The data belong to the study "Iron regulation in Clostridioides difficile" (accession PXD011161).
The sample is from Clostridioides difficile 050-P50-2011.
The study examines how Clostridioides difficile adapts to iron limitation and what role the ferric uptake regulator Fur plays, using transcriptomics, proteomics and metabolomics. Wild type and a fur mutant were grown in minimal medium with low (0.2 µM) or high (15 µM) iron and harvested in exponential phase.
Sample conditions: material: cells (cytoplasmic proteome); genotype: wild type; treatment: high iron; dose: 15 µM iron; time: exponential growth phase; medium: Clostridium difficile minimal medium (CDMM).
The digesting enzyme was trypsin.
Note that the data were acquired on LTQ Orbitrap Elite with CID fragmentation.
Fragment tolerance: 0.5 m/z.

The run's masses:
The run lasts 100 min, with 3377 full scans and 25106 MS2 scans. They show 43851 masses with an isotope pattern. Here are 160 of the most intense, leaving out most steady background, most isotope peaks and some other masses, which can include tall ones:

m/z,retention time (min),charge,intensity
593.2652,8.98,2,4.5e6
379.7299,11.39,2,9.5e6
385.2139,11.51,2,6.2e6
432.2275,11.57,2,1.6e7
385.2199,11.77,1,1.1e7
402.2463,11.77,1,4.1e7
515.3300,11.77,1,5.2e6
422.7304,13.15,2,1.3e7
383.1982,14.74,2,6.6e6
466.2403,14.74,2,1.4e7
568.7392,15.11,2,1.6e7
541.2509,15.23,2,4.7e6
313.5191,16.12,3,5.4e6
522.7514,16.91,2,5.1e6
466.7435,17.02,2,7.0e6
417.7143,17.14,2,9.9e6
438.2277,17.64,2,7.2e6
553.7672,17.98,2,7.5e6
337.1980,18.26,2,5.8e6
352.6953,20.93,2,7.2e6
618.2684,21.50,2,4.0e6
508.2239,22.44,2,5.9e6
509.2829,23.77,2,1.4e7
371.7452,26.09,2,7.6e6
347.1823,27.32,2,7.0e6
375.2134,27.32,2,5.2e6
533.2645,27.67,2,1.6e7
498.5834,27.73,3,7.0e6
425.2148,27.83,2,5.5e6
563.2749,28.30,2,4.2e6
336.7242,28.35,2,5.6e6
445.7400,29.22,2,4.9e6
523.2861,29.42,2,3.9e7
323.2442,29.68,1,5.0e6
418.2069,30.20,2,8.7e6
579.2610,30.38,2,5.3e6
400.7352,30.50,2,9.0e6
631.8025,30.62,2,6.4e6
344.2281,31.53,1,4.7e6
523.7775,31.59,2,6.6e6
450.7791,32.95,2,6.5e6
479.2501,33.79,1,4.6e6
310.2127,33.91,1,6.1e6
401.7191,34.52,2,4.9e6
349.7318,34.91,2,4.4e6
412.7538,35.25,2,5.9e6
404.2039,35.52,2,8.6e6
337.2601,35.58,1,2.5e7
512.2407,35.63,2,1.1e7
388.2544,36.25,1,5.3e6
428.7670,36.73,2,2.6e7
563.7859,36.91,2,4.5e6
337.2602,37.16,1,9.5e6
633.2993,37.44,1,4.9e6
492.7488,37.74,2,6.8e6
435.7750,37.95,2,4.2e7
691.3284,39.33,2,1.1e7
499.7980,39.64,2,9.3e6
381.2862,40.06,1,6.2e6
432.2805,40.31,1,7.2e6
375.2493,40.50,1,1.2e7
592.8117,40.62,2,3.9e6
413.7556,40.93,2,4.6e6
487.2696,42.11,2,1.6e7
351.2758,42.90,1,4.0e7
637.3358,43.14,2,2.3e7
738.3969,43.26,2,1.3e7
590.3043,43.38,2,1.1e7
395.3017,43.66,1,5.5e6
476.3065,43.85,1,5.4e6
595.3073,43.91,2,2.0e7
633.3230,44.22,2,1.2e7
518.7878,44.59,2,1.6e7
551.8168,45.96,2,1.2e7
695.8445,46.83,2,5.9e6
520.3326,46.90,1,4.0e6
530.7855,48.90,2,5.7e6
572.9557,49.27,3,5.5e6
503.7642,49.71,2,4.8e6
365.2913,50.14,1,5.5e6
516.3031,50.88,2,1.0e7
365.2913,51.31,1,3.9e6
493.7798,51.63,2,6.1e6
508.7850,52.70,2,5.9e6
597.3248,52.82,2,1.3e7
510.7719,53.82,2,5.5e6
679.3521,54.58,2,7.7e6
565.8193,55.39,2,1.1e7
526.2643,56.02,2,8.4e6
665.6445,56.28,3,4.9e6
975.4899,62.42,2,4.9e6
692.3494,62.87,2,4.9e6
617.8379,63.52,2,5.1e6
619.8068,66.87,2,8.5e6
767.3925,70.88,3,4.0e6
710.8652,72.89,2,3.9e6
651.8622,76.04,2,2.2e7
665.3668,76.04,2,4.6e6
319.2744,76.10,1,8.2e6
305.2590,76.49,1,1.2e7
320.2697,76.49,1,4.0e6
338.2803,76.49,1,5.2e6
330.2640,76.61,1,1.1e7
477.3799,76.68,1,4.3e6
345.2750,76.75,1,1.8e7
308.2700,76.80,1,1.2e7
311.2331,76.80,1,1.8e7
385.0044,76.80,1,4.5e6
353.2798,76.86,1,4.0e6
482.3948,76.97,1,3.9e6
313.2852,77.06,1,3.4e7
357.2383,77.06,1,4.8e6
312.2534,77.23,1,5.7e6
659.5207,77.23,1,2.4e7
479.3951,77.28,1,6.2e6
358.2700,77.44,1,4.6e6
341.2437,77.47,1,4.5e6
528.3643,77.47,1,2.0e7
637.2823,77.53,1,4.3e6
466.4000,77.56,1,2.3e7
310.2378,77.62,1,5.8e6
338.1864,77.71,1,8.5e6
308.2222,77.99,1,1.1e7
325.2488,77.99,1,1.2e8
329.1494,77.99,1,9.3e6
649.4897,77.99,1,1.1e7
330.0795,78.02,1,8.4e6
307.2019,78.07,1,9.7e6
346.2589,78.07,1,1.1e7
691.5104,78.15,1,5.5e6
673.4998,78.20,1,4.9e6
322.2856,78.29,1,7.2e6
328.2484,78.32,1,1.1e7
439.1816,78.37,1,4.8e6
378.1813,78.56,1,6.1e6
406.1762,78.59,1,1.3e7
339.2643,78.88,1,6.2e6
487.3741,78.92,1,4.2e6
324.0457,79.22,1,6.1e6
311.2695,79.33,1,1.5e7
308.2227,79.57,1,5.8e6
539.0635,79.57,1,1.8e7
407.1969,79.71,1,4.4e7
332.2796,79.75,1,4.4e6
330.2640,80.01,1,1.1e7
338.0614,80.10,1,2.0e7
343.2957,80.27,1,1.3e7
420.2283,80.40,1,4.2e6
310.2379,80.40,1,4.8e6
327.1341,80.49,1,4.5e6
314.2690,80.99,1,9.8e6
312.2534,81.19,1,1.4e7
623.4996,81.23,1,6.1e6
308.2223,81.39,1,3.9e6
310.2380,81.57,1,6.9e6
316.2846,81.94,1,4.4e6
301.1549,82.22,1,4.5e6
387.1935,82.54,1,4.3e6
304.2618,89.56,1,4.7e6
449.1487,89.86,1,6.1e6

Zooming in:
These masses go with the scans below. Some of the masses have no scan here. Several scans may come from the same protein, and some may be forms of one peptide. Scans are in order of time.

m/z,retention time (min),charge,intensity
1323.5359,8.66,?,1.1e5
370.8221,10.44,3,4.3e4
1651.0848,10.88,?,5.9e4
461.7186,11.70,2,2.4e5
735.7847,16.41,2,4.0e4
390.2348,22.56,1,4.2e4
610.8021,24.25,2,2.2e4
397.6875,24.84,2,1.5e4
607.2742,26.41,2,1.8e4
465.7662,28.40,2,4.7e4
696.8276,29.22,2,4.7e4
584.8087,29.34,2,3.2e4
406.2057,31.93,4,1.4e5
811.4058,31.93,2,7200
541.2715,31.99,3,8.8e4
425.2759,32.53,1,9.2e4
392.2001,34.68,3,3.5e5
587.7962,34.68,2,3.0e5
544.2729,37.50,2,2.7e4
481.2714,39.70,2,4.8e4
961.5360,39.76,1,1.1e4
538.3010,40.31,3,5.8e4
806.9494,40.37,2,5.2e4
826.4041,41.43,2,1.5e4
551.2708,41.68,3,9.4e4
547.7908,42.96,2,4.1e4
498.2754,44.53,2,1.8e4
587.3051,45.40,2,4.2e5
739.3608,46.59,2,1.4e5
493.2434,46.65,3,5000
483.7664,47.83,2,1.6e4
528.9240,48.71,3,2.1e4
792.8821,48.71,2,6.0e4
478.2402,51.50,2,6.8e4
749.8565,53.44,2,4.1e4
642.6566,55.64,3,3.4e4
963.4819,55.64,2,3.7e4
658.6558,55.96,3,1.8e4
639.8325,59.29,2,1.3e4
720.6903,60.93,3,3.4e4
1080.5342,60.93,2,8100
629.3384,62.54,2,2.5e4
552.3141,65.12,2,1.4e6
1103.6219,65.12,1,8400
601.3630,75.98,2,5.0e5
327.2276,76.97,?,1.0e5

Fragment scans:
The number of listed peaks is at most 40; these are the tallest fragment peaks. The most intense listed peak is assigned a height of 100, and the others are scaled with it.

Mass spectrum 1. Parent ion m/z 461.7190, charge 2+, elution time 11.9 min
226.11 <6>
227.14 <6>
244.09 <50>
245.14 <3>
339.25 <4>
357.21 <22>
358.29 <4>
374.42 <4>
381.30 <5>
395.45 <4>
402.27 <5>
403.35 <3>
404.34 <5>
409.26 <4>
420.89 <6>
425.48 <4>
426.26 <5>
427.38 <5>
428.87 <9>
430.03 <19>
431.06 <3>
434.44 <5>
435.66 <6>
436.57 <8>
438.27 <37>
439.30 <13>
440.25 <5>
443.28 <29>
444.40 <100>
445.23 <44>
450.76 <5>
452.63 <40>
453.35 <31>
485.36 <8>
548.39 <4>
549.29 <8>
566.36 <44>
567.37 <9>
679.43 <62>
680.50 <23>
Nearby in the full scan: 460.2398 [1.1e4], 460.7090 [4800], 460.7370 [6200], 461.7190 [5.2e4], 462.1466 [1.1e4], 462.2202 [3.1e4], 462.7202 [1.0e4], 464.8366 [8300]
Peak labels:
  381.30 y3
  438.27 y4
  566.36 y5
  679.43 y6
  404.34 y7^2+
  244.09 b2
  357.21 b3
  485.36 b4
  548.39 y5-H2O
  549.29 y5-NH3
  226.11 b2-H2O
  339.25 b3-H2O
  452.63 prec-H2O^2+
  358.29 b3 isotope
  439.30 y4 isotope
  567.37 y5 isotope
  680.50 y6 isotope
Proposed sequence: DQLQGSM(ox)K
Posterior probability: 99%

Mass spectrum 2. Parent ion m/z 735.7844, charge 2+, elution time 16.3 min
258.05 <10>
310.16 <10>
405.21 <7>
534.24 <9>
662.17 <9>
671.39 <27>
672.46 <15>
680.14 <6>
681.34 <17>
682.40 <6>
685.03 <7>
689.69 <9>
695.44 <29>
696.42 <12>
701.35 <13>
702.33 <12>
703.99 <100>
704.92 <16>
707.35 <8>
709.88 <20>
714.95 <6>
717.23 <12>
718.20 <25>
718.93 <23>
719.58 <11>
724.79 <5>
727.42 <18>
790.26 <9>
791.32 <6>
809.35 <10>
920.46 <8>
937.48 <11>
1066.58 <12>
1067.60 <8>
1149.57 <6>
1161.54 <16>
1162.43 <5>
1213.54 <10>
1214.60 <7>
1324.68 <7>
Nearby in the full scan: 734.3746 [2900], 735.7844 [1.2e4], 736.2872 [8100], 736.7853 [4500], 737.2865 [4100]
Peak labels: no ion series assigned
Proposed sequence: no confident match

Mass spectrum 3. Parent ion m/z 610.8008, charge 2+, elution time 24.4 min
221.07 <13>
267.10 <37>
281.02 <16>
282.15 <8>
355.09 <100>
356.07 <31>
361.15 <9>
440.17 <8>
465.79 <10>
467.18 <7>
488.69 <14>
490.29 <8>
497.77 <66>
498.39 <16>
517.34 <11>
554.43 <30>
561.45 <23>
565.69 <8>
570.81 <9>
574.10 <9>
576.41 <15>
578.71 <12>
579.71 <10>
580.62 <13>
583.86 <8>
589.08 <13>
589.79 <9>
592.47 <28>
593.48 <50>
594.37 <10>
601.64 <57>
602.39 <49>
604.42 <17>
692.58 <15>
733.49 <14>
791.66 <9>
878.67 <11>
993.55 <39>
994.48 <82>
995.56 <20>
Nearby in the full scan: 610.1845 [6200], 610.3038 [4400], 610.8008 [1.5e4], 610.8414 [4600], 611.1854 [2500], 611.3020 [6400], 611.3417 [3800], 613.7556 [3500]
Peak labels:
  361.15 y3
  490.29 y4
  604.42 y5
  733.49 y6
  994.48 y8
  497.77 y8^2+
  554.43 y9^2+
  601.64 prec-H2O^2+
  995.56 y8 isotope
Proposed sequence: IINM(ox)ENESVR
Posterior probability: 99%

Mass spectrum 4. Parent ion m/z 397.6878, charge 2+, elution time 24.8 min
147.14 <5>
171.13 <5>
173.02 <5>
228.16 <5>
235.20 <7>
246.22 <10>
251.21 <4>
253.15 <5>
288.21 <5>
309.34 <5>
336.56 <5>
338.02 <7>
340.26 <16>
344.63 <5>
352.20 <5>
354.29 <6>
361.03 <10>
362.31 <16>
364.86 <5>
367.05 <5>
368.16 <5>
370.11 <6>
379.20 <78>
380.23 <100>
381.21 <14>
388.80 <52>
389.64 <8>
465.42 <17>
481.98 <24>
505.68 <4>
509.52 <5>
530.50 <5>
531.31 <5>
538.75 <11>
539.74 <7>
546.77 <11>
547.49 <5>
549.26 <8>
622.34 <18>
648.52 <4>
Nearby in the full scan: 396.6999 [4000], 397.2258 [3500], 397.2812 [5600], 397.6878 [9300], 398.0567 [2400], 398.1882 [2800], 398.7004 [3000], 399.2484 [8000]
Peak labels:
  147.14 y1
  246.22 y2
  622.34 y5
  173.02 b2
  549.26 b5
  228.16 y2-H2O
  388.80 prec-H2O^2+
Proposed sequence: GDNFDVK
Posterior probability: 90%

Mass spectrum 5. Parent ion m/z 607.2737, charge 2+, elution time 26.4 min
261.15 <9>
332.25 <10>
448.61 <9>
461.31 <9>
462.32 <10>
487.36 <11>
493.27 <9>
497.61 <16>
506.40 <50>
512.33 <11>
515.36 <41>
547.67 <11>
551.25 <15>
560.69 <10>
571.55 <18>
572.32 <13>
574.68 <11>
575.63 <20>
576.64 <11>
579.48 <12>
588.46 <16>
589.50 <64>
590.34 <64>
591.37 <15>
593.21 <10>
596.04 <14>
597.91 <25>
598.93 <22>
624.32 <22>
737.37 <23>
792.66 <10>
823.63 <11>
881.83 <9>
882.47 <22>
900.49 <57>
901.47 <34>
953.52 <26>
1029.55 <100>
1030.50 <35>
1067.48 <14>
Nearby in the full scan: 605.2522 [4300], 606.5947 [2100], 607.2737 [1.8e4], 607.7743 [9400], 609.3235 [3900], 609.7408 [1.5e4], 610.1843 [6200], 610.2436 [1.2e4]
Peak labels:
  261.15 y2
  332.25 y3
  461.31 y4
  590.34 y5
  737.37 y6
  900.49 y7
  1029.55 y8
  515.36 y8^2+
  624.32 b5
  882.47 b7
  953.52 b8
  1067.48 b9
  506.40 y8-H2O^2+
  591.37 y5 isotope
  901.47 y7 isotope
  1030.50 y8 isotope
Proposed sequence: AIEYM(ox)EEANK
Posterior probability: 99%

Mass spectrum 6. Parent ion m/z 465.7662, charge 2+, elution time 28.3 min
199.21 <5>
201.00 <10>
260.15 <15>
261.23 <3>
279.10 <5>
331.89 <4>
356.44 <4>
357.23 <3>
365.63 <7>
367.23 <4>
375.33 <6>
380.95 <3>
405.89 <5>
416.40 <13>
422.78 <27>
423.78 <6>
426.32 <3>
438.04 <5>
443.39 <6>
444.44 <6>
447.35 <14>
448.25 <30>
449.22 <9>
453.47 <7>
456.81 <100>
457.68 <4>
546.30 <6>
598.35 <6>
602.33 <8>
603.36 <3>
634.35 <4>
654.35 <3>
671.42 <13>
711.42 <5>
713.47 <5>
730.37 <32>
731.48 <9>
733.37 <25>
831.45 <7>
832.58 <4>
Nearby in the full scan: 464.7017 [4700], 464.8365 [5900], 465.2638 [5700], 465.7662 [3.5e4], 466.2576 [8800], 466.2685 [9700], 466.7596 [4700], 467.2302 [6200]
Peak labels:
  260.15 y2
  375.33 y3
  602.33 y5
  730.37 y6
  831.45 y7
  416.40 y7^2+
  201.00 b2
  443.39 b4
  671.42 b6
  426.32 b4-NH3
  654.35 b6-NH3
  456.81 prec-H2O^2+
  603.36 y5 isotope
  731.48 y6 isotope
  832.58 y7 isotope
Proposed sequence: VTQNIDLK
Posterior probability: 99%

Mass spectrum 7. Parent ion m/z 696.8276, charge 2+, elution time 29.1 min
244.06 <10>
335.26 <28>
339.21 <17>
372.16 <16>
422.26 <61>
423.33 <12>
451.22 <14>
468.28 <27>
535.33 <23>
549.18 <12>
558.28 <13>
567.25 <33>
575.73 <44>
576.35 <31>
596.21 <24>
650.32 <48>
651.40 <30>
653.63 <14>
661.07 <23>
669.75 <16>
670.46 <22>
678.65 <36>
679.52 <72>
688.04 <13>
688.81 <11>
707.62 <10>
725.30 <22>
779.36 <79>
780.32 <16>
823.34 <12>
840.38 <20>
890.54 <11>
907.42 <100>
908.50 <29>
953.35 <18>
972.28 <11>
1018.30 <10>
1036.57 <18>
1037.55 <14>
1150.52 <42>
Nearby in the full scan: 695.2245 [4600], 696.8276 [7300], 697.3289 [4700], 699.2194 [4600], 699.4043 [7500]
Peak labels:
  335.26 y3
  422.26 y4
  535.33 y5
  650.32 y6
  779.36 y7
  907.42 y8
  1036.57 y9
  1150.52 y10
  575.73 y10^2+
  339.21 b3-H2O
  468.28 b4-H2O
  596.21 b5-H2O
  725.30 b6-H2O
  840.38 b7-H2O
  953.35 b8-H2O
  688.04 prec-H2O^2+
  423.33 y4 isotope
  780.32 y7 isotope
  908.50 y8 isotope
  1037.55 y9 isotope
Proposed sequence: EINEQEDLSTSK
Posterior probability: 99%

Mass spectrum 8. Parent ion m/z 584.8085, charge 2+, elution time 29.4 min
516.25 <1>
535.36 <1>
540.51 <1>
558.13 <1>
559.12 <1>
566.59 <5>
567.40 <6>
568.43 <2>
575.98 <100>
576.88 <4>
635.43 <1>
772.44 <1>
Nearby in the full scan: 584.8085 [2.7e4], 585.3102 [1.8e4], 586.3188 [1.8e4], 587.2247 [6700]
Peak labels:
  575.98 prec-H2O^2+
Proposed sequence: EPVAHGVFANK
Posterior probability: 60%

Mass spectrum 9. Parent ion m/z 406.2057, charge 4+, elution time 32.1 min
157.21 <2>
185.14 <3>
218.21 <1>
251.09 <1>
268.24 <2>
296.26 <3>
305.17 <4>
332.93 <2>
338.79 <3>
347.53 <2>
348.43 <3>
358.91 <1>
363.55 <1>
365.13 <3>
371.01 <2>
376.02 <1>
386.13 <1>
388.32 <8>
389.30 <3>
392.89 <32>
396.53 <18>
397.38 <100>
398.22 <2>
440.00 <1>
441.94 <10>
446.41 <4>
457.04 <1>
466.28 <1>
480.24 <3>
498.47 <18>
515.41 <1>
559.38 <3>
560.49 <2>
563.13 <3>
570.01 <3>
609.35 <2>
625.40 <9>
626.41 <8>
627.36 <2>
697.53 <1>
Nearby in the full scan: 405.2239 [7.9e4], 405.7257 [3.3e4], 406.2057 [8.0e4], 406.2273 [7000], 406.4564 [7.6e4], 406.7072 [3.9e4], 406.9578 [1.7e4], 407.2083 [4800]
Peak labels:
  441.94 y7^2+
  563.13 y9^2+
  446.41 y11^3+
  371.01 b6^2+
  480.24 b4-H2O
  609.35 b5-H2O
  498.47 y8^2+ or y12^3+
Proposed sequence: ERPDEIRPYTM(ox)AK
Posterior probability: 99%

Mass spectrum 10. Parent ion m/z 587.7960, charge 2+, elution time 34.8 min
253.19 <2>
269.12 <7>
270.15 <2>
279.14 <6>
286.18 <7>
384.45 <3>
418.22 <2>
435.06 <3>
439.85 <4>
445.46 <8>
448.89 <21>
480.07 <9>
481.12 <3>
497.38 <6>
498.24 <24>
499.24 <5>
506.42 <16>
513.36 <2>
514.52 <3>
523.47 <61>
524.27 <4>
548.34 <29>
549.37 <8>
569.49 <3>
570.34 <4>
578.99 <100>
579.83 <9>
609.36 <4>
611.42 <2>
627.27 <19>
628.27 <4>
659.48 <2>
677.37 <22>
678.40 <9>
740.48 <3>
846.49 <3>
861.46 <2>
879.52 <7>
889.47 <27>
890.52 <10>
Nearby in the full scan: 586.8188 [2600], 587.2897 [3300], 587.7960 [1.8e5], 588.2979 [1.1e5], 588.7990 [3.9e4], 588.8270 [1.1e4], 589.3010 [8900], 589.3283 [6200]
Peak labels:
  279.14 y2
  548.34 y4
  677.37 y5
  889.47 y7
  523.47 y8^2+
  286.18 b2
  498.24 b4
  627.27 b5
  740.48 b6
  448.89 b7^2+
  418.22 y3-NH3
  269.12 b2-NH3
  609.36 b5-H2O
  879.52 b7-NH3
  578.99 prec-H2O^2+
  499.24 b4 isotope
  549.37 y4 isotope
  628.27 b5 isotope
  678.40 y5 isotope
  890.52 y7 isotope
Proposed sequence: ERPDEIRPY
Posterior probability: 99%

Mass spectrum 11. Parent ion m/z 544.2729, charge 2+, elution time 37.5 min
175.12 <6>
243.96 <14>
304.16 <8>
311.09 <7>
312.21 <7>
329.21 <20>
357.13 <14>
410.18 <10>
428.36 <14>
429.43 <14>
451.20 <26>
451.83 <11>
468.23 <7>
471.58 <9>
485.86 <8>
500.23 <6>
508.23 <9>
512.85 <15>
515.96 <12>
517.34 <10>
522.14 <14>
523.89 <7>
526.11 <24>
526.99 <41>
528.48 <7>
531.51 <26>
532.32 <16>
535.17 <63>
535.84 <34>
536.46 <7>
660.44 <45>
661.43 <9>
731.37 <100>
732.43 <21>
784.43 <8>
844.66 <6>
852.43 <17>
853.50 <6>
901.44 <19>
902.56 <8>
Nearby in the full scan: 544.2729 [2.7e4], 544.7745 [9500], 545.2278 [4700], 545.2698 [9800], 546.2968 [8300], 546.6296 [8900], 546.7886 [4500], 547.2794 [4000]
Peak labels:
  175.12 y1
  304.16 y2
  531.51 y4
  660.44 y5
  731.37 y6
  844.66 y7
  901.44 y8
  451.20 y8^2+
  515.96 y9^2+
  243.96 b3
  357.13 b4
  428.36 b5
  784.43 b8
  410.18 b5-H2O
  329.21 a4
  535.17 prec-H2O^2+
  661.43 y5 isotope
  732.43 y6 isotope
  902.56 y8 isotope
Proposed sequence: GEGLAENLER
Posterior probability: 99%

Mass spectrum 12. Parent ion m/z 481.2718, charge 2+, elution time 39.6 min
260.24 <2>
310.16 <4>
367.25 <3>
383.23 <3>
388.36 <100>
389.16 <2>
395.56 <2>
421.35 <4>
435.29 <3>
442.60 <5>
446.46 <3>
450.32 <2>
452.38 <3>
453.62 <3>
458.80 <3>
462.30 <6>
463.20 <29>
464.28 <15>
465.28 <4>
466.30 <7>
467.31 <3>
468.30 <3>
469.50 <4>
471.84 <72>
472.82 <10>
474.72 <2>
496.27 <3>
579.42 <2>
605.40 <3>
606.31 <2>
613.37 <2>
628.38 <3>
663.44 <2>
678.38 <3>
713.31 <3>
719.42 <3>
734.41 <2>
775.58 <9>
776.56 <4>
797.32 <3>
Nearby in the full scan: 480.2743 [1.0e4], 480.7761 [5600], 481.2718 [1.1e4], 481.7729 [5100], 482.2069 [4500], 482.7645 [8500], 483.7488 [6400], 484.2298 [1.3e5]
Peak labels:
  367.25 y3
  466.30 y4
  579.42 y5
  678.38 y6
  775.58 y7
  388.36 y7^2+
  383.23 b4
  496.27 b5
  468.30 a5
  471.84 prec-H2O^2+
  467.31 y4 isotope
  776.56 y7 isotope
Proposed sequence: DAPVIVYGK
Posterior probability: 98%

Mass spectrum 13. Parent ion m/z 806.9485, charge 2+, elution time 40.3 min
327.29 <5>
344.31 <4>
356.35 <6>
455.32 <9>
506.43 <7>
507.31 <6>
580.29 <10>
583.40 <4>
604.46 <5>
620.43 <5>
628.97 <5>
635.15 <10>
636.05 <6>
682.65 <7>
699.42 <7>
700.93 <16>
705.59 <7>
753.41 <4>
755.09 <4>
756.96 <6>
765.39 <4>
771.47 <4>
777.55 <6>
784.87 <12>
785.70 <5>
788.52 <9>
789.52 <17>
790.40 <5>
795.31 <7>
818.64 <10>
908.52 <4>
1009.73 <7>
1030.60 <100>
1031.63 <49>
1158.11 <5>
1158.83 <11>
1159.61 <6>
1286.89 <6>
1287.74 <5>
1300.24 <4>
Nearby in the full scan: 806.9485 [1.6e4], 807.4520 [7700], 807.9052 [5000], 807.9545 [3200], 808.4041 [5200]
Peak labels:
  604.46 y5
  705.59 y6
  818.64 y7
  1030.60 y9
  1158.83 y10
  580.29 y10^2+
  1286.89 y11
  327.29 b3
  455.32 b4
  583.40 b5
  908.52 b8
  1009.73 b9
  356.35 y3-H2O
  635.15 y11-H2O^2+
  777.55 b7-H2O
  1031.63 y9 isotope
  1287.74 y11 isotope
Proposed sequence: VNLQKPDITTEQVK
Posterior probability: 98%

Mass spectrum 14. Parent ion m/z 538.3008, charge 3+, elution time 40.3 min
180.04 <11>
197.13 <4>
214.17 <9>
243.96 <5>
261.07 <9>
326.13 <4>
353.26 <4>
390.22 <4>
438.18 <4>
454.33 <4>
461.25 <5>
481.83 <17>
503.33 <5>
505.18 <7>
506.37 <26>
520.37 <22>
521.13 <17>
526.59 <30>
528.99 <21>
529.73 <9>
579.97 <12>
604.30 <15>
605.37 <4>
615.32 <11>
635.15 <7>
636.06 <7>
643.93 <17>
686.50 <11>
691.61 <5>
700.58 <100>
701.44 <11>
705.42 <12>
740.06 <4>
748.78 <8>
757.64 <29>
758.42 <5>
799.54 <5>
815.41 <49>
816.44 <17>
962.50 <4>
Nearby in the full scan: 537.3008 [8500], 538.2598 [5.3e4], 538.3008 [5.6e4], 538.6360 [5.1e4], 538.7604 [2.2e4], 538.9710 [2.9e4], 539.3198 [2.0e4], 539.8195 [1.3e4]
Same neutral mass as scan 13, in a different charge state and at about the same time. Recurring here: scan 13's y5, y6 and y10^2+.
Peak labels:
  503.33 y4
  604.30 y5
  705.42 y6
  353.26 y6^2+
  579.97 y10^2+
  643.93 y11^2+
  700.58 y12^2+
  757.64 y13^2+
  214.17 b2
  691.61 y12-H2O^2+
  197.13 b2-NH3
  438.18 b4-NH3
  605.37 y5 isotope
Proposed sequence: VNLQKPDITTEQVK
Posterior probability: 99%

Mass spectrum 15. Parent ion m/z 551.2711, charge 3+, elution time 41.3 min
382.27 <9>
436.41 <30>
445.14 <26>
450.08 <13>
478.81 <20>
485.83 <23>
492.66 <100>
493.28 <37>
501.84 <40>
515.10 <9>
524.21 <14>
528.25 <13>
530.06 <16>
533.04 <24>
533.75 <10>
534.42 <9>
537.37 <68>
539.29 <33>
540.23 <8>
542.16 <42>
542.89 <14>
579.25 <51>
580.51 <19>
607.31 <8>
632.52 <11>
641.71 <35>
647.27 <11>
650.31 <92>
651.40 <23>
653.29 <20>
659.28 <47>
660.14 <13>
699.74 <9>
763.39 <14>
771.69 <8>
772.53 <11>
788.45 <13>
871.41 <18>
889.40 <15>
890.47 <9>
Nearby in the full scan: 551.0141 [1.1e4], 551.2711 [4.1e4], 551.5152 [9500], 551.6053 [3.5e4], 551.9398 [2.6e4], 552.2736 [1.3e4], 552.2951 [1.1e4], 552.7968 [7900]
Peak labels:
  579.25 y5
  650.31 y6
  763.39 y7
  382.27 y7^2+
  524.21 b5
  788.45 b7
  889.40 b8
  445.14 b8^2+
  501.84 b9^2+
  537.37 b10^2+
  607.31 b6-H2O
  871.41 b8-H2O
  436.41 b8-H2O^2+
  528.25 b10-H2O^2+
  651.40 y6 isotope
  890.47 b8 isotope
Proposed sequence: HDIASTYTIASM(ox)TPK
Posterior probability: 90%

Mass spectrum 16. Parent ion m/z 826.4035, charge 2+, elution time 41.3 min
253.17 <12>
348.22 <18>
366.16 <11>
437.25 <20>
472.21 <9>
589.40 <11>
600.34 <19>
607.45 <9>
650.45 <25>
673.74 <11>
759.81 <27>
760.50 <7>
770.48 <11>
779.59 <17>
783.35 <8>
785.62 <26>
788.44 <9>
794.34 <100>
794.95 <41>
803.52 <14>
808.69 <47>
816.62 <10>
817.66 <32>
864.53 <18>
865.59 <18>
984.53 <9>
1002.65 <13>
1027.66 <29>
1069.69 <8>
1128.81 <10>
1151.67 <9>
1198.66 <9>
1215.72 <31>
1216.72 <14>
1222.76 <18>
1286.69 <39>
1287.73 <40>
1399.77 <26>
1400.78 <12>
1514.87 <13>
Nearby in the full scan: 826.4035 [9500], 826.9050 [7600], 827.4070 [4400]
Peak labels:
  650.45 y6
  864.53 y8
  1027.66 y9
  1128.81 y10
  1215.72 y11
  1286.69 y12
  1399.77 y13
  1514.87 y14
  253.17 b2
  366.16 b3
  437.25 b4
  788.44 b7
  1002.65 b9
  1198.66 y11-NH3
  348.22 b3-H2O
  607.45 b6-H2O
  770.48 b7-H2O
  984.53 b9-H2O
  760.50 a7
  817.66 prec-H2O^2+
  1216.72 y11 isotope
  1400.78 y13 isotope
Proposed sequence: HDIASTYTIASM(ox)TPK
Posterior probability: 99%

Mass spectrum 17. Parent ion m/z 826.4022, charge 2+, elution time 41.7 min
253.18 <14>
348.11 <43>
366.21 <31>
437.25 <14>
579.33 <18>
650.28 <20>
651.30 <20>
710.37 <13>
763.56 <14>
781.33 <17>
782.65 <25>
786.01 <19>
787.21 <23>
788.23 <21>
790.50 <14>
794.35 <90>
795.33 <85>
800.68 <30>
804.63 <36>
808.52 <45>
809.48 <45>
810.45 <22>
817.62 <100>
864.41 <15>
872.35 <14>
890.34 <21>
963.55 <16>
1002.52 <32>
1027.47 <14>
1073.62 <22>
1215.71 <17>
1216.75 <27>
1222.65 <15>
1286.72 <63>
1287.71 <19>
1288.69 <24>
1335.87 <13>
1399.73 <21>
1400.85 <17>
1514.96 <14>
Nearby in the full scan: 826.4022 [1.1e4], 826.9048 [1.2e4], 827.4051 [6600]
The same neutral mass as scan 15, in a different charge state and at about the same time. Shared peaks include that scan's y5, y6 and y7.
Peak labels:
  579.33 y5
  650.28 y6
  763.56 y7
  864.41 y8
  1027.47 y9
  1215.71 y11
  1286.72 y12
  1399.73 y13
  1514.96 y14
  253.18 b2
  366.21 b3
  437.25 b4
  1002.52 b9
  1073.62 b10
  348.11 b3-H2O
  817.62 prec-H2O^2+
  1287.71 y12 isotope
  1400.85 y13 isotope
Proposed sequence: HDIASTYTIASM(ox)TPK
Posterior probability: 99%

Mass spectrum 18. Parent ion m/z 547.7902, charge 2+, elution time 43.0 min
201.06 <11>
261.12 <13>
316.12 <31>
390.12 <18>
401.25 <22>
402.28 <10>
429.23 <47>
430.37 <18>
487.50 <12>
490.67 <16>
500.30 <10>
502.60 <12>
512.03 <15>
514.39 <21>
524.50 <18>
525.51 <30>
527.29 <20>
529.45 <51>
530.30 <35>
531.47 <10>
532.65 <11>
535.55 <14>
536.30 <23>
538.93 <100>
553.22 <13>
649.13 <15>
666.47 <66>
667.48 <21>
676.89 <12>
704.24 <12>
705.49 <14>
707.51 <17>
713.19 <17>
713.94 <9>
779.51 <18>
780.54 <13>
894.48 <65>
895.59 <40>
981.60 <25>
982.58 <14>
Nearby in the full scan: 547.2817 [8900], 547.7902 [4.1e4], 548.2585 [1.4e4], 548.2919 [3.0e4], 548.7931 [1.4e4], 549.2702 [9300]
Peak labels:
  261.12 y2
  390.12 y3
  553.22 y4
  666.47 y5
  779.51 y6
  894.48 y7
  981.60 y8
  201.06 b2
  316.12 b3
  429.23 b4
  705.49 b6
  536.30 y4-NH3
  538.93 prec-H2O^2+
  430.37 b4 isotope
  667.48 y5 isotope
  895.59 y7 isotope
  982.58 y8 isotope
Proposed sequence: ISDILYENK
Posterior probability: 99%

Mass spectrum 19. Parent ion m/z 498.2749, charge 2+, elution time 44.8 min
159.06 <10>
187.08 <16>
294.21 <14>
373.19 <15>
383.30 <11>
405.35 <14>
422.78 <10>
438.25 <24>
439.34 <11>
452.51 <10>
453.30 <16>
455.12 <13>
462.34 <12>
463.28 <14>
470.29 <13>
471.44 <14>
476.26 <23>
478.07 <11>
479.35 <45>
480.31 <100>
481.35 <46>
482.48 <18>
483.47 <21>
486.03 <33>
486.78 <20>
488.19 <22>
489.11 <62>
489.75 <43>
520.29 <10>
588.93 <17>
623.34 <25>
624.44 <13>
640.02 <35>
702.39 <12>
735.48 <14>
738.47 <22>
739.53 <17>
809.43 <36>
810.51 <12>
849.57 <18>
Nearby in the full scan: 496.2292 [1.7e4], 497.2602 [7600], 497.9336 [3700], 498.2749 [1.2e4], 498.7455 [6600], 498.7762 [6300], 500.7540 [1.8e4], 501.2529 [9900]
Peak labels:
  476.26 y4
  809.43 y7
  405.35 y7^2+
  187.08 b2
  520.29 b5
  849.57 b8
  702.39 b7-H2O
  159.06 a2
  489.11 prec-H2O^2+
  810.51 y7 isotope
Proposed sequence: VSGYLSIEK
Posterior probability: 30%
Close rivals: YESKLLDK (20%)

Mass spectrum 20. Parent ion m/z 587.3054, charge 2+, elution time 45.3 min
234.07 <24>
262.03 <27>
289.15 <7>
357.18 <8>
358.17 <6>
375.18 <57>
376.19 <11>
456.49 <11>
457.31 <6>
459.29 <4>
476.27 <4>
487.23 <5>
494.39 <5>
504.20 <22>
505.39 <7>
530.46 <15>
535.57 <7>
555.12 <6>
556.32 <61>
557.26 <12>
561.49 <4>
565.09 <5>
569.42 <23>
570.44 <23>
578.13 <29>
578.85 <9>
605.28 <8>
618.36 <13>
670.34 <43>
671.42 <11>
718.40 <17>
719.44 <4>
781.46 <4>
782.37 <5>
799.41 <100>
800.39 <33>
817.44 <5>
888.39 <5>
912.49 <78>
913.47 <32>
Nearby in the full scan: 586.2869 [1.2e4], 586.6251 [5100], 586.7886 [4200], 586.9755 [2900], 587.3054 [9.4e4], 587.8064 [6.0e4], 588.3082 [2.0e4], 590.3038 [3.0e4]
Peak labels:
  289.15 y2
  459.29 y4
  556.32 y5
  670.34 y6
  799.41 y7
  912.49 y8
  530.46 y9^2+
  262.03 b2
  375.18 b3
  504.20 b4
  618.36 b5
  781.46 y7-H2O
  782.37 y7-NH3
  357.18 b3-H2O
  487.23 b4-NH3
  234.07 a2
  476.27 a4
  578.13 prec-H2O^2+
  376.19 b3 isotope
  505.39 b4 isotope
  557.26 y5 isotope
  671.42 y6 isotope
  800.39 y7 isotope
  913.47 y8 isotope
Proposed sequence: NFIENPGLNR
Posterior probability: 99%

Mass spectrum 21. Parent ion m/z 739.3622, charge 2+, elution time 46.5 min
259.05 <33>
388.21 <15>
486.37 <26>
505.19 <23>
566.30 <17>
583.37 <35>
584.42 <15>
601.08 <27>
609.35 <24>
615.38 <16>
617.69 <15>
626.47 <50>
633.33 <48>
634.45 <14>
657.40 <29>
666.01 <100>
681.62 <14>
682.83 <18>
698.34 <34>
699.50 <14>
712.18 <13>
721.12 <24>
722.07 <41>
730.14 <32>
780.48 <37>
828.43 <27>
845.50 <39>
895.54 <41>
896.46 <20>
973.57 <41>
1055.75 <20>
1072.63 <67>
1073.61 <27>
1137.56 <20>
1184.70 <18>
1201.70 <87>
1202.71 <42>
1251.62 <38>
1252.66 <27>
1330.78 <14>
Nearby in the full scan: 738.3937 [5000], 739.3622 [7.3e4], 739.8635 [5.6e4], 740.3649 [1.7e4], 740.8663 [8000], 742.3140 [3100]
Peak labels:
  505.19 y4
  633.33 y5
  780.48 y6
  895.54 y7
  1137.56 y9
  1251.62 y10
  626.47 y10^2+
  682.83 y11^2+
  583.37 b5
  698.34 b6
  845.50 b7
  973.57 b8
  1072.63 b9
  1201.70 b10
  1330.78 b11
  666.01 b11^2+
  388.21 y3-H2O
  615.38 y5-H2O
  566.30 b5-NH3
  828.43 b7-NH3
  1184.70 b10-NH3
  730.14 prec-H2O^2+
  584.42 b5 isotope
  634.45 y5 isotope
  699.50 b6 isotope
  896.46 y7 isotope
  1073.61 b9 isotope
  1202.71 b10 isotope
  1252.66 y10 isotope
Proposed sequence: ILNNQDFKVEEE
Posterior probability: 99%

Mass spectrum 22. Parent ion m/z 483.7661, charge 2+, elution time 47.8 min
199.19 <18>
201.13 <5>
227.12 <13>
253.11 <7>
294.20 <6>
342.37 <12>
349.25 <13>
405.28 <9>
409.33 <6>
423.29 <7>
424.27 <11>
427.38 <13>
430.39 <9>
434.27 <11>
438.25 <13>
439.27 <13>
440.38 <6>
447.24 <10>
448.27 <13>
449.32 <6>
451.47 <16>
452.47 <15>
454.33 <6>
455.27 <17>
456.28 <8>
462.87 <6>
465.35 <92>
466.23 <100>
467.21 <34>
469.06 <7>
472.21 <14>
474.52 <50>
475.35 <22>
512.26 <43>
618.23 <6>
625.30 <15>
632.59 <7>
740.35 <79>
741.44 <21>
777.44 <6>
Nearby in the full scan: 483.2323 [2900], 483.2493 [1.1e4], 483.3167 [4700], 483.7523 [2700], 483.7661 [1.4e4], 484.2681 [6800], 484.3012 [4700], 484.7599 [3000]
Peak labels:
  349.25 y3
  512.26 y4
  625.30 y5
  740.35 y6
  227.12 b2
  455.27 b4
  618.23 b5
  199.19 a2
  474.52 prec-H2O^2+
  741.44 y6 isotope
Proposed sequence: LLDIYSSR
Posterior probability: 99%

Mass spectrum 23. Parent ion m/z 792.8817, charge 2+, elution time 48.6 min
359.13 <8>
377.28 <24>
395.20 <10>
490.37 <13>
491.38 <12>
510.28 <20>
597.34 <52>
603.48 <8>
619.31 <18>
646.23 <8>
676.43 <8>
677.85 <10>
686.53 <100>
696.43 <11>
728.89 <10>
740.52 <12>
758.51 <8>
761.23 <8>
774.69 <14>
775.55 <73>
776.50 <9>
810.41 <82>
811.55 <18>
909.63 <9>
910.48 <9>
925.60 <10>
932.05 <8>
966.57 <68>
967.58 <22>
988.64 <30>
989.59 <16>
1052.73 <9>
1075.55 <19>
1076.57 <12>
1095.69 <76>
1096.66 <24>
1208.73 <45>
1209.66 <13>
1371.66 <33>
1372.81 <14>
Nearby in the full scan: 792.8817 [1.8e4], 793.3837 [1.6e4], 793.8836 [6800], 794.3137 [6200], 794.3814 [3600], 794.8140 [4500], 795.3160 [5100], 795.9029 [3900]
Peak labels:
  395.20 y3
  510.28 y4
  597.34 y5
  696.43 y6
  810.41 y7
  909.63 y8
  966.57 y9
  1095.69 y10
  1208.73 y11
  1371.66 y12
  686.53 y12^2+
  377.28 b3
  490.37 b4
  619.31 b5
  676.43 b6
  775.55 b7
  988.64 b9
  1075.55 b10
  359.13 b3-H2O
  758.51 b7-NH3
  776.50 b7 isotope
  811.55 y7 isotope
  967.58 y9 isotope
  989.59 b9 isotope
  1076.57 b10 isotope
  1096.66 y10 isotope
  1209.66 y11 isotope
  1372.81 y12 isotope
Proposed sequence: NVYIEGVNVSDM(ox)TK
Posterior probability: 99%

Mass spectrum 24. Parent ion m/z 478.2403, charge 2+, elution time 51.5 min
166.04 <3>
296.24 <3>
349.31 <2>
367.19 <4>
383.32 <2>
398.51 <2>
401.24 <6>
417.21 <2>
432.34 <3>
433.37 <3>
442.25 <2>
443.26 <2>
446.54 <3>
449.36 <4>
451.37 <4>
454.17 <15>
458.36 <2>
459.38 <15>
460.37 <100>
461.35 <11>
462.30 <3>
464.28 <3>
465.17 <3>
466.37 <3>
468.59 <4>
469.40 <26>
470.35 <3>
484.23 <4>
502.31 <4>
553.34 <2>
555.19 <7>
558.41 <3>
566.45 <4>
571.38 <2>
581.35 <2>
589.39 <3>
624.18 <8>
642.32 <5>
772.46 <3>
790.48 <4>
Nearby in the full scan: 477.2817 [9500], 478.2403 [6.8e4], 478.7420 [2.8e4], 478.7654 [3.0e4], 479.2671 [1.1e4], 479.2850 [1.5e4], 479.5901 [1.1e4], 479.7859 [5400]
Peak labels:
  166.04 y1
  367.19 y4
  454.17 y5
  555.19 y6
  642.32 y7
  401.24 b4
  502.31 b5
  589.39 b6
  790.48 b9
  296.24 b3-H2O
  383.32 b4-H2O
  484.23 b5-H2O
  571.38 b6-H2O
  772.46 b9-H2O
  469.40 prec-H2O^2+
Proposed sequence: ISISTSGGSF
Posterior probability: 99%

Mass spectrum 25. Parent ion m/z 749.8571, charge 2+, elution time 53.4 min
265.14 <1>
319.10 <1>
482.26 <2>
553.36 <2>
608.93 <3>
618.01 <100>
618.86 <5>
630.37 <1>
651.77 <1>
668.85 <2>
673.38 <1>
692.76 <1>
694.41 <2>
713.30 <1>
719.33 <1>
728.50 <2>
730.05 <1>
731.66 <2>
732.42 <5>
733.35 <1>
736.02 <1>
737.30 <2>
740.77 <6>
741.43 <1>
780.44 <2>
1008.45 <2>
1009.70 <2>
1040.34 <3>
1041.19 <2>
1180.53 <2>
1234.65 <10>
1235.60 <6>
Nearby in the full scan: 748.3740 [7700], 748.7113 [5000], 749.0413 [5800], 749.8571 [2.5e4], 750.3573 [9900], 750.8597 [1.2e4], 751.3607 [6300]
Peak labels:
  482.26 y4
  780.44 y7
  1234.65 y11
  618.01 y11^2+
  265.14 b2
  719.33 b6
  608.93 y11-H2O^2+
  740.77 prec-H2O^2+
  1235.60 y11 isotope
Proposed sequence: YTPEDLNLAYDGK
Posterior probability: 99%

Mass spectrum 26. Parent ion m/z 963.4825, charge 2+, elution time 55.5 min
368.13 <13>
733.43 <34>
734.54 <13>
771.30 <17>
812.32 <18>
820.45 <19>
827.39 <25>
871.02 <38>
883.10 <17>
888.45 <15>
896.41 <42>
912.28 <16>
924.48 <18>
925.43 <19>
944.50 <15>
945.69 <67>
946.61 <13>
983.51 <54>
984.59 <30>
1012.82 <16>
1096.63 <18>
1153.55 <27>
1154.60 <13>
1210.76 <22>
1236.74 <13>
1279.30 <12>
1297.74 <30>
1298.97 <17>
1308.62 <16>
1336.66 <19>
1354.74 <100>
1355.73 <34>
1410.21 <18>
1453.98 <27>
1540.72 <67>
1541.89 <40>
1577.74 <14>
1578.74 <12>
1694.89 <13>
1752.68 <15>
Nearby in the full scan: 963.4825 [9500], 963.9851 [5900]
Peak labels:
  733.43 y7
  896.41 y8
  983.51 y9
  1096.63 y10
  1153.55 y11
  1210.76 y12
  1297.74 y13
  1354.74 y14
  1453.98 y15
  1540.72 y16
  771.30 y16^2+
  827.39 y17^2+
  871.02 y18^2+
  1694.89 b18
  1336.66 y14-H2O
  368.13 b4-H2O
  812.32 b10-H2O
  925.43 b11-H2O
  1577.74 b17-H2O
  734.54 y7 isotope
  984.59 y9 isotope
  1154.60 y11 isotope
  1355.73 y14 isotope
  1541.89 y16 isotope
Proposed sequence: NASISVGSGGLSYTDSVVGR
Posterior probability: 99%

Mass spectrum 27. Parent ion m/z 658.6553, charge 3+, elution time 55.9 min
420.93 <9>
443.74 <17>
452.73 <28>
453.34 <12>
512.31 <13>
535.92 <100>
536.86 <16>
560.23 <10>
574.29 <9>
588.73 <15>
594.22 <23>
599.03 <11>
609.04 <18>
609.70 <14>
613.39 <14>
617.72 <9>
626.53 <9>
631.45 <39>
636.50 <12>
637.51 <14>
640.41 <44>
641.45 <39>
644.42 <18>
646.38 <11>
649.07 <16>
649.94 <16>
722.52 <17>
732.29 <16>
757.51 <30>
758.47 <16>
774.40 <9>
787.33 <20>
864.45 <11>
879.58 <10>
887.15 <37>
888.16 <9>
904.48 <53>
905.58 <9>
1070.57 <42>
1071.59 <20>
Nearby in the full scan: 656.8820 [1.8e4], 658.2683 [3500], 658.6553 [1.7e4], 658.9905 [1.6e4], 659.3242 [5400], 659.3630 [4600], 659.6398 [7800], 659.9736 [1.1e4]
Peak labels:
  787.33 y6
  1070.57 y9
  535.92 y9^2+
  722.52 y12^2+
  644.42 b6
  757.51 b7
  904.48 b8
  452.73 b8^2+
  594.22 b11^2+
  732.29 b13^2+
  443.74 b8-H2O^2+
  649.94 b12-H2O^2+
  758.47 b7 isotope
  905.58 b8 isotope
  1071.59 y9 isotope
Proposed sequence: KTSDVLLM(ox)PGEEFSYNK
Posterior probability: 90%

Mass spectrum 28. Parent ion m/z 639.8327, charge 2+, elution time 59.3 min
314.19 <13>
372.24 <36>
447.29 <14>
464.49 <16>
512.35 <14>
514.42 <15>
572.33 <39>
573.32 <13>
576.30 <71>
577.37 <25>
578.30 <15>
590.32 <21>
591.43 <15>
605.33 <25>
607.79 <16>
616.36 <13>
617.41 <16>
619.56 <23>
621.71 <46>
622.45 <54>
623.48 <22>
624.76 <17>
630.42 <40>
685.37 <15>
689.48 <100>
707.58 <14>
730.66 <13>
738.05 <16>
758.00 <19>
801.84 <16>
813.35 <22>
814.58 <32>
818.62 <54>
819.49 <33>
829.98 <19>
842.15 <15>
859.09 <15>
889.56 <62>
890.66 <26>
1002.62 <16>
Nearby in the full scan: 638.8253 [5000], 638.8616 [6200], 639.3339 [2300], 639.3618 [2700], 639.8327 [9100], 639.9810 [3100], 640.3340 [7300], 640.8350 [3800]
Peak labels:
  576.30 y5
  689.48 y6
  818.62 y7
  889.56 y8
  1002.62 y9
  590.32 b5
  372.24 b3-H2O
  572.33 b5-H2O
  685.37 b6-H2O
  630.42 prec-H2O^2+
  573.32 b5-H2O isotope
  577.37 y5 isotope
  819.49 y7 isotope
  890.66 y8 isotope
Proposed sequence: EFIAEIDSNLK
Posterior probability: 99%

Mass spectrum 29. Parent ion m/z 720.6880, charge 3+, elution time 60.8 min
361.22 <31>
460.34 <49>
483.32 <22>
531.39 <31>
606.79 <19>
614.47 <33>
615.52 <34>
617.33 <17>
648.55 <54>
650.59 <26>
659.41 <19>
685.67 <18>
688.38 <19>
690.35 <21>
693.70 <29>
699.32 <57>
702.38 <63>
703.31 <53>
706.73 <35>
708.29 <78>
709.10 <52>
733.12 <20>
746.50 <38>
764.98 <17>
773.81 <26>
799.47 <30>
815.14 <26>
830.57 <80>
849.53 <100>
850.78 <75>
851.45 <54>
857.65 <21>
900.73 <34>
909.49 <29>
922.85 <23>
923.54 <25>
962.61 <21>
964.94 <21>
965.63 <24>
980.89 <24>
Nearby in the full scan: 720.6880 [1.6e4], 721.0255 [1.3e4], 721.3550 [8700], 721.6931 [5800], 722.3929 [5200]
Peak labels:
  361.22 y3
  460.34 y4
  531.39 y5
  659.41 y6
  746.50 y7
  909.49 y8
  773.81 y14^2+
  830.57 y15^2+
  923.54 y17^2+
  980.89 y18^2+
  614.47 b6
  799.47 b8
  962.61 b9
  708.29 b13^2+
  900.73 b17^2+
  964.94 b18^2+
  764.98 y14-H2O^2+
  483.32 b5-H2O
Proposed sequence: TVNSVIGQYSTTYSQAVEGR
Posterior probability: 99%

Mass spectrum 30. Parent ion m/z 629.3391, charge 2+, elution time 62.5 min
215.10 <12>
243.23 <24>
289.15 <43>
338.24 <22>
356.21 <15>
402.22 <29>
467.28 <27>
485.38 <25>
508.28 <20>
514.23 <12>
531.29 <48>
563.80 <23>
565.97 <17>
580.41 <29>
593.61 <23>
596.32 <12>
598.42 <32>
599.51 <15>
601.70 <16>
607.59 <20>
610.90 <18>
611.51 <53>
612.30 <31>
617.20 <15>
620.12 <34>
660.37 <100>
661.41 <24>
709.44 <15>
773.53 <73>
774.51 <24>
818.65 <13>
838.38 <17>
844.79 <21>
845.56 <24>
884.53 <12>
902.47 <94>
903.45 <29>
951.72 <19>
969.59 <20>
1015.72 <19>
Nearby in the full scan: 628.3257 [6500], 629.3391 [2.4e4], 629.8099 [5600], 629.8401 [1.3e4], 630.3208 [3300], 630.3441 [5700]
Peak labels:
  289.15 y3
  402.22 y4
  531.29 y5
  660.37 y6
  773.53 y7
  902.47 y8
  1015.72 y9
  508.28 y9^2+
  243.23 b2
  356.21 b3
  485.38 b4
  598.42 b5
  969.59 b8
  884.53 y8-H2O
  338.24 b3-H2O
  467.28 b4-H2O
  580.41 b5-H2O
  709.44 b6-H2O
  838.38 b7-H2O
  215.10 a2 or y2-NH3
  620.12 prec-H2O^2+
  599.51 b5 isotope
  661.41 y6 isotope
  774.51 y7 isotope
  903.45 y8 isotope
Proposed sequence: ELIELEEIGGR
Posterior probability: 99%

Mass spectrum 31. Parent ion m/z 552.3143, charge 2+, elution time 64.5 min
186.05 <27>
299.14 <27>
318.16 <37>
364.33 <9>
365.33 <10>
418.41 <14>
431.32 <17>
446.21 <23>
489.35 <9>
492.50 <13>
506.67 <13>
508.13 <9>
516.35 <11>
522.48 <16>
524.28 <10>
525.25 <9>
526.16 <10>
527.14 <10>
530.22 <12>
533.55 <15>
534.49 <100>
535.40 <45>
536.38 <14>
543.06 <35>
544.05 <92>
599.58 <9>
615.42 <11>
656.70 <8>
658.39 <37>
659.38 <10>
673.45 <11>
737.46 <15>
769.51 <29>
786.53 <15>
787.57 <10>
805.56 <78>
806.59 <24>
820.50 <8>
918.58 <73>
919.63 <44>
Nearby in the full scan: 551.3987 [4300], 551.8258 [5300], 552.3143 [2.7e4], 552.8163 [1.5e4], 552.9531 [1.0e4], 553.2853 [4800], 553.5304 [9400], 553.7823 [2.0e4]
Peak labels:
  318.16 y3
  431.32 y4
  658.39 y6
  805.56 y7
  918.58 y8
  186.05 b2
  299.14 b3
  446.21 b4
  673.45 b6
  786.53 b7
  769.51 b7-NH3
  543.06 prec-H2O^2+
  659.38 y6 isotope
  806.59 y7 isotope
  919.63 y8 isotope
Proposed sequence: GQLFNLLGNK
Posterior probability: 99%

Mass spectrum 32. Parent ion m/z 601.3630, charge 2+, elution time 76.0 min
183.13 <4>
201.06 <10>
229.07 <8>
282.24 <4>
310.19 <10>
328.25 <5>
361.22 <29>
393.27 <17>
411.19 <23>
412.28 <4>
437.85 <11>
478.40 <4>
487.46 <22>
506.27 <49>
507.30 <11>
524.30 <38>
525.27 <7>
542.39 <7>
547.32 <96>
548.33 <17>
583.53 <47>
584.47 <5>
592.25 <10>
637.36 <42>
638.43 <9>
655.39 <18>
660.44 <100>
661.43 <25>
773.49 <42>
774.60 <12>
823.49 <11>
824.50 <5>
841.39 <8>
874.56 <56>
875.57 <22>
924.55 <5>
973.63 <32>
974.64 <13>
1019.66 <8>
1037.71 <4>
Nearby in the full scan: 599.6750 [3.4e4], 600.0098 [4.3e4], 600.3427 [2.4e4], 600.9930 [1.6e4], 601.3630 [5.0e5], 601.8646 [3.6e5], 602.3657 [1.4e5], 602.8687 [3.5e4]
Peak labels:
  361.22 y3
  547.32 y4
  660.44 y5
  773.49 y6
  874.56 y7
  437.85 y7^2+
  973.63 y8
  487.46 y8^2+
  229.07 b2
  328.25 b3
  542.39 b5
  655.39 b6
  841.39 b7
  478.40 y8-H2O^2+
  310.19 b3-H2O
  411.19 b4-H2O
  524.30 b5-H2O
  637.36 b6-H2O
  823.49 b7-H2O
  924.55 b8-H2O
  1037.71 b9-H2O
  201.06 a2
  592.25 prec-H2O^2+
  412.28 b4-H2O isotope
  525.27 b5-H2O isotope
  548.33 y4 isotope
  638.43 b6-H2O isotope
  661.43 y5 isotope
  774.60 y6 isotope
  875.57 y7 isotope
  974.64 y8 isotope
Proposed sequence: EVVTLLWTIK
Posterior probability: 99%

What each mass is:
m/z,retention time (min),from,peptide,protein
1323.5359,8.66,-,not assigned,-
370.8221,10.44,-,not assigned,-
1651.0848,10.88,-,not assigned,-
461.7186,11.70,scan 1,DQLQGSM(ox)K,oxaA1
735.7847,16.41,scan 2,not assigned,-
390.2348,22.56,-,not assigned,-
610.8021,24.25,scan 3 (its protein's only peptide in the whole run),IINM(ox)ENESVR,Metallophosphoesterase (A0A9P3YMS5) (rests on one peptide)
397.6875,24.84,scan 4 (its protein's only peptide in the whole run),GDNFDVK,Uncharacterized protein (A0AAX3H1V2) (rests on one peptide)
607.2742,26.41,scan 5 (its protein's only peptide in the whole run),AIEYM(ox)EEANK,DUF8180 domain-containing protein (A0AAX3H0Z5) (rests on one peptide)
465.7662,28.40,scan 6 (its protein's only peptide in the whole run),VTQNIDLK,Uncharacterized protein (A0A9P3U3N2) (rests on one peptide)
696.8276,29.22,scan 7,EINEQEDLSTSK,Uncharacterized protein (A0A346WRW8)
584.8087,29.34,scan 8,EPVAHGVFANK (uncertain),"oxaA1, if the peptide is right"
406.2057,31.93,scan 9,ERPDEIRPYTM(ox)AK,Amino acid permease (A0A031WAT8)
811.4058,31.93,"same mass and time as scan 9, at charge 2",ERPDEIRPYTM(ox)AK,Amino acid permease (A0A031WAT8)
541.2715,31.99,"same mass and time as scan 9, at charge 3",ERPDEIRPYTM(ox)AK,Amino acid permease (A0A031WAT8)
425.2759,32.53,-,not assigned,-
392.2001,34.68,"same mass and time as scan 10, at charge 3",ERPDEIRPY,Amino acid permease (A0A031WAT8)
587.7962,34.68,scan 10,ERPDEIRPY,Amino acid permease (A0A031WAT8)
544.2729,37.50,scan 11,GEGLAENLER,Type II secretion system F family protein (A0A9P3YQW0)
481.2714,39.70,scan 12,DAPVIVYGK,"Vancomycin resistance protein, vanW family (A0AB74Q7I8)"
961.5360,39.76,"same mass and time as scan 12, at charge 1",DAPVIVYGK,"Vancomycin resistance protein, vanW family (A0AB74Q7I8)"
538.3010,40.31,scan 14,VNLQKPDITTEQVK,"Vancomycin resistance protein, vanW family (A0AB74Q7I8)"
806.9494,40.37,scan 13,VNLQKPDITTEQVK,"Vancomycin resistance protein, vanW family (A0AB74Q7I8)"
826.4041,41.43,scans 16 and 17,HDIASTYTIASM(ox)TPK,Amino acid permease (A0A031WAT8)
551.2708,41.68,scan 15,HDIASTYTIASM(ox)TPK,Amino acid permease (A0A031WAT8)
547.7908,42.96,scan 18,ISDILYENK,mltG
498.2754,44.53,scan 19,VSGYLSIEK (only a guess),-
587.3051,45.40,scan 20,NFIENPGLNR,uraA
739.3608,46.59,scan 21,ILNNQDFKVEEE,uraA
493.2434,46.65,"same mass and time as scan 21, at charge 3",ILNNQDFKVEEE,uraA
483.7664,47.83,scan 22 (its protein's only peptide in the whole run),LLDIYSSR,"Cation (Mg2+ and Co2+) transport-related, membrane protein (A0AAX3GVL7) (rests on one peptide)"
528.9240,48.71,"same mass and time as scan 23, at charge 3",NVYIEGVNVSDM(ox)TK,"Vancomycin resistance protein, vanW family (A0AB74Q7I8)"
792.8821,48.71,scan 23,NVYIEGVNVSDM(ox)TK,"Vancomycin resistance protein, vanW family (A0AB74Q7I8)"
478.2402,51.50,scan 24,ISISTSGGSF,"KRT5 of Homo sapiens (or a close relative), a contaminant"
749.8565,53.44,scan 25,YTPEDLNLAYDGK,"Vancomycin resistance protein, vanW family (A0AB74Q7I8)"
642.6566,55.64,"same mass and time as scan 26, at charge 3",NASISVGSGGLSYTDSVVGR,"Vancomycin resistance protein, vanW family (A0AB74Q7I8)"
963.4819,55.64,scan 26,NASISVGSGGLSYTDSVVGR,"Vancomycin resistance protein, vanW family (A0AB74Q7I8)"
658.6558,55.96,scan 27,KTSDVLLM(ox)PGEEFSYNK,"Vancomycin resistance protein, vanW family (A0AB74Q7I8)"
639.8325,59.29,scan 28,EFIAEIDSNLK,Cell wall-binding protein Cwp7 (A0A9P3U0N1)
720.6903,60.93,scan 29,TVNSVIGQYSTTYSQAVEGR,"Vancomycin resistance protein, vanW family (A0AB74Q7I8)"
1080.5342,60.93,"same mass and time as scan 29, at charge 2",TVNSVIGQYSTTYSQAVEGR,"Vancomycin resistance protein, vanW family (A0AB74Q7I8)"
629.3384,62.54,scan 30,ELIELEEIGGR,Flagellar motor protein (A0A9P3TWV3)
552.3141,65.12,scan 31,GQLFNLLGNK,Membrane protein (A0AB74R3H5)
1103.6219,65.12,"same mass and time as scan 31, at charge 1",GQLFNLLGNK,Membrane protein (A0AB74R3H5)
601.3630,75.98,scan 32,EVVTLLWTIK,Membrane protein (A0AB74R3H5)
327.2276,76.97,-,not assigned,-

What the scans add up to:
- Scans 9, 10, 15, 16 and 17: 3 peptides of Amino acid permease (BN1095_620056, A0A031WAT8). These scans cover residues 181-195 and 390-402 of its 467 residues.
- Scans 12, 13, 14, 23, 25, 26, 27 and 29: 7 peptides of Vancomycin resistance protein, vanW family (SAMEA1402399_00604, A0AB74Q7I8). These scans cover residues 50-63, 74-86, 162-181, 208-241, 251-267 and 280-288 of its 419 residues.
- Scans 20 and 21: 2 peptides of ABC-type transport system, uracil-specific permease (uraA, Q182T4). These scans cover residues 234-243 and 392-403 of its 403 residues.
- Scans 31 and 32: 2 peptides of Membrane protein (SAMEA1402366_01763, A0AB74R3H5). These scans cover residues 59-68 and 117-126 of its 193 residues.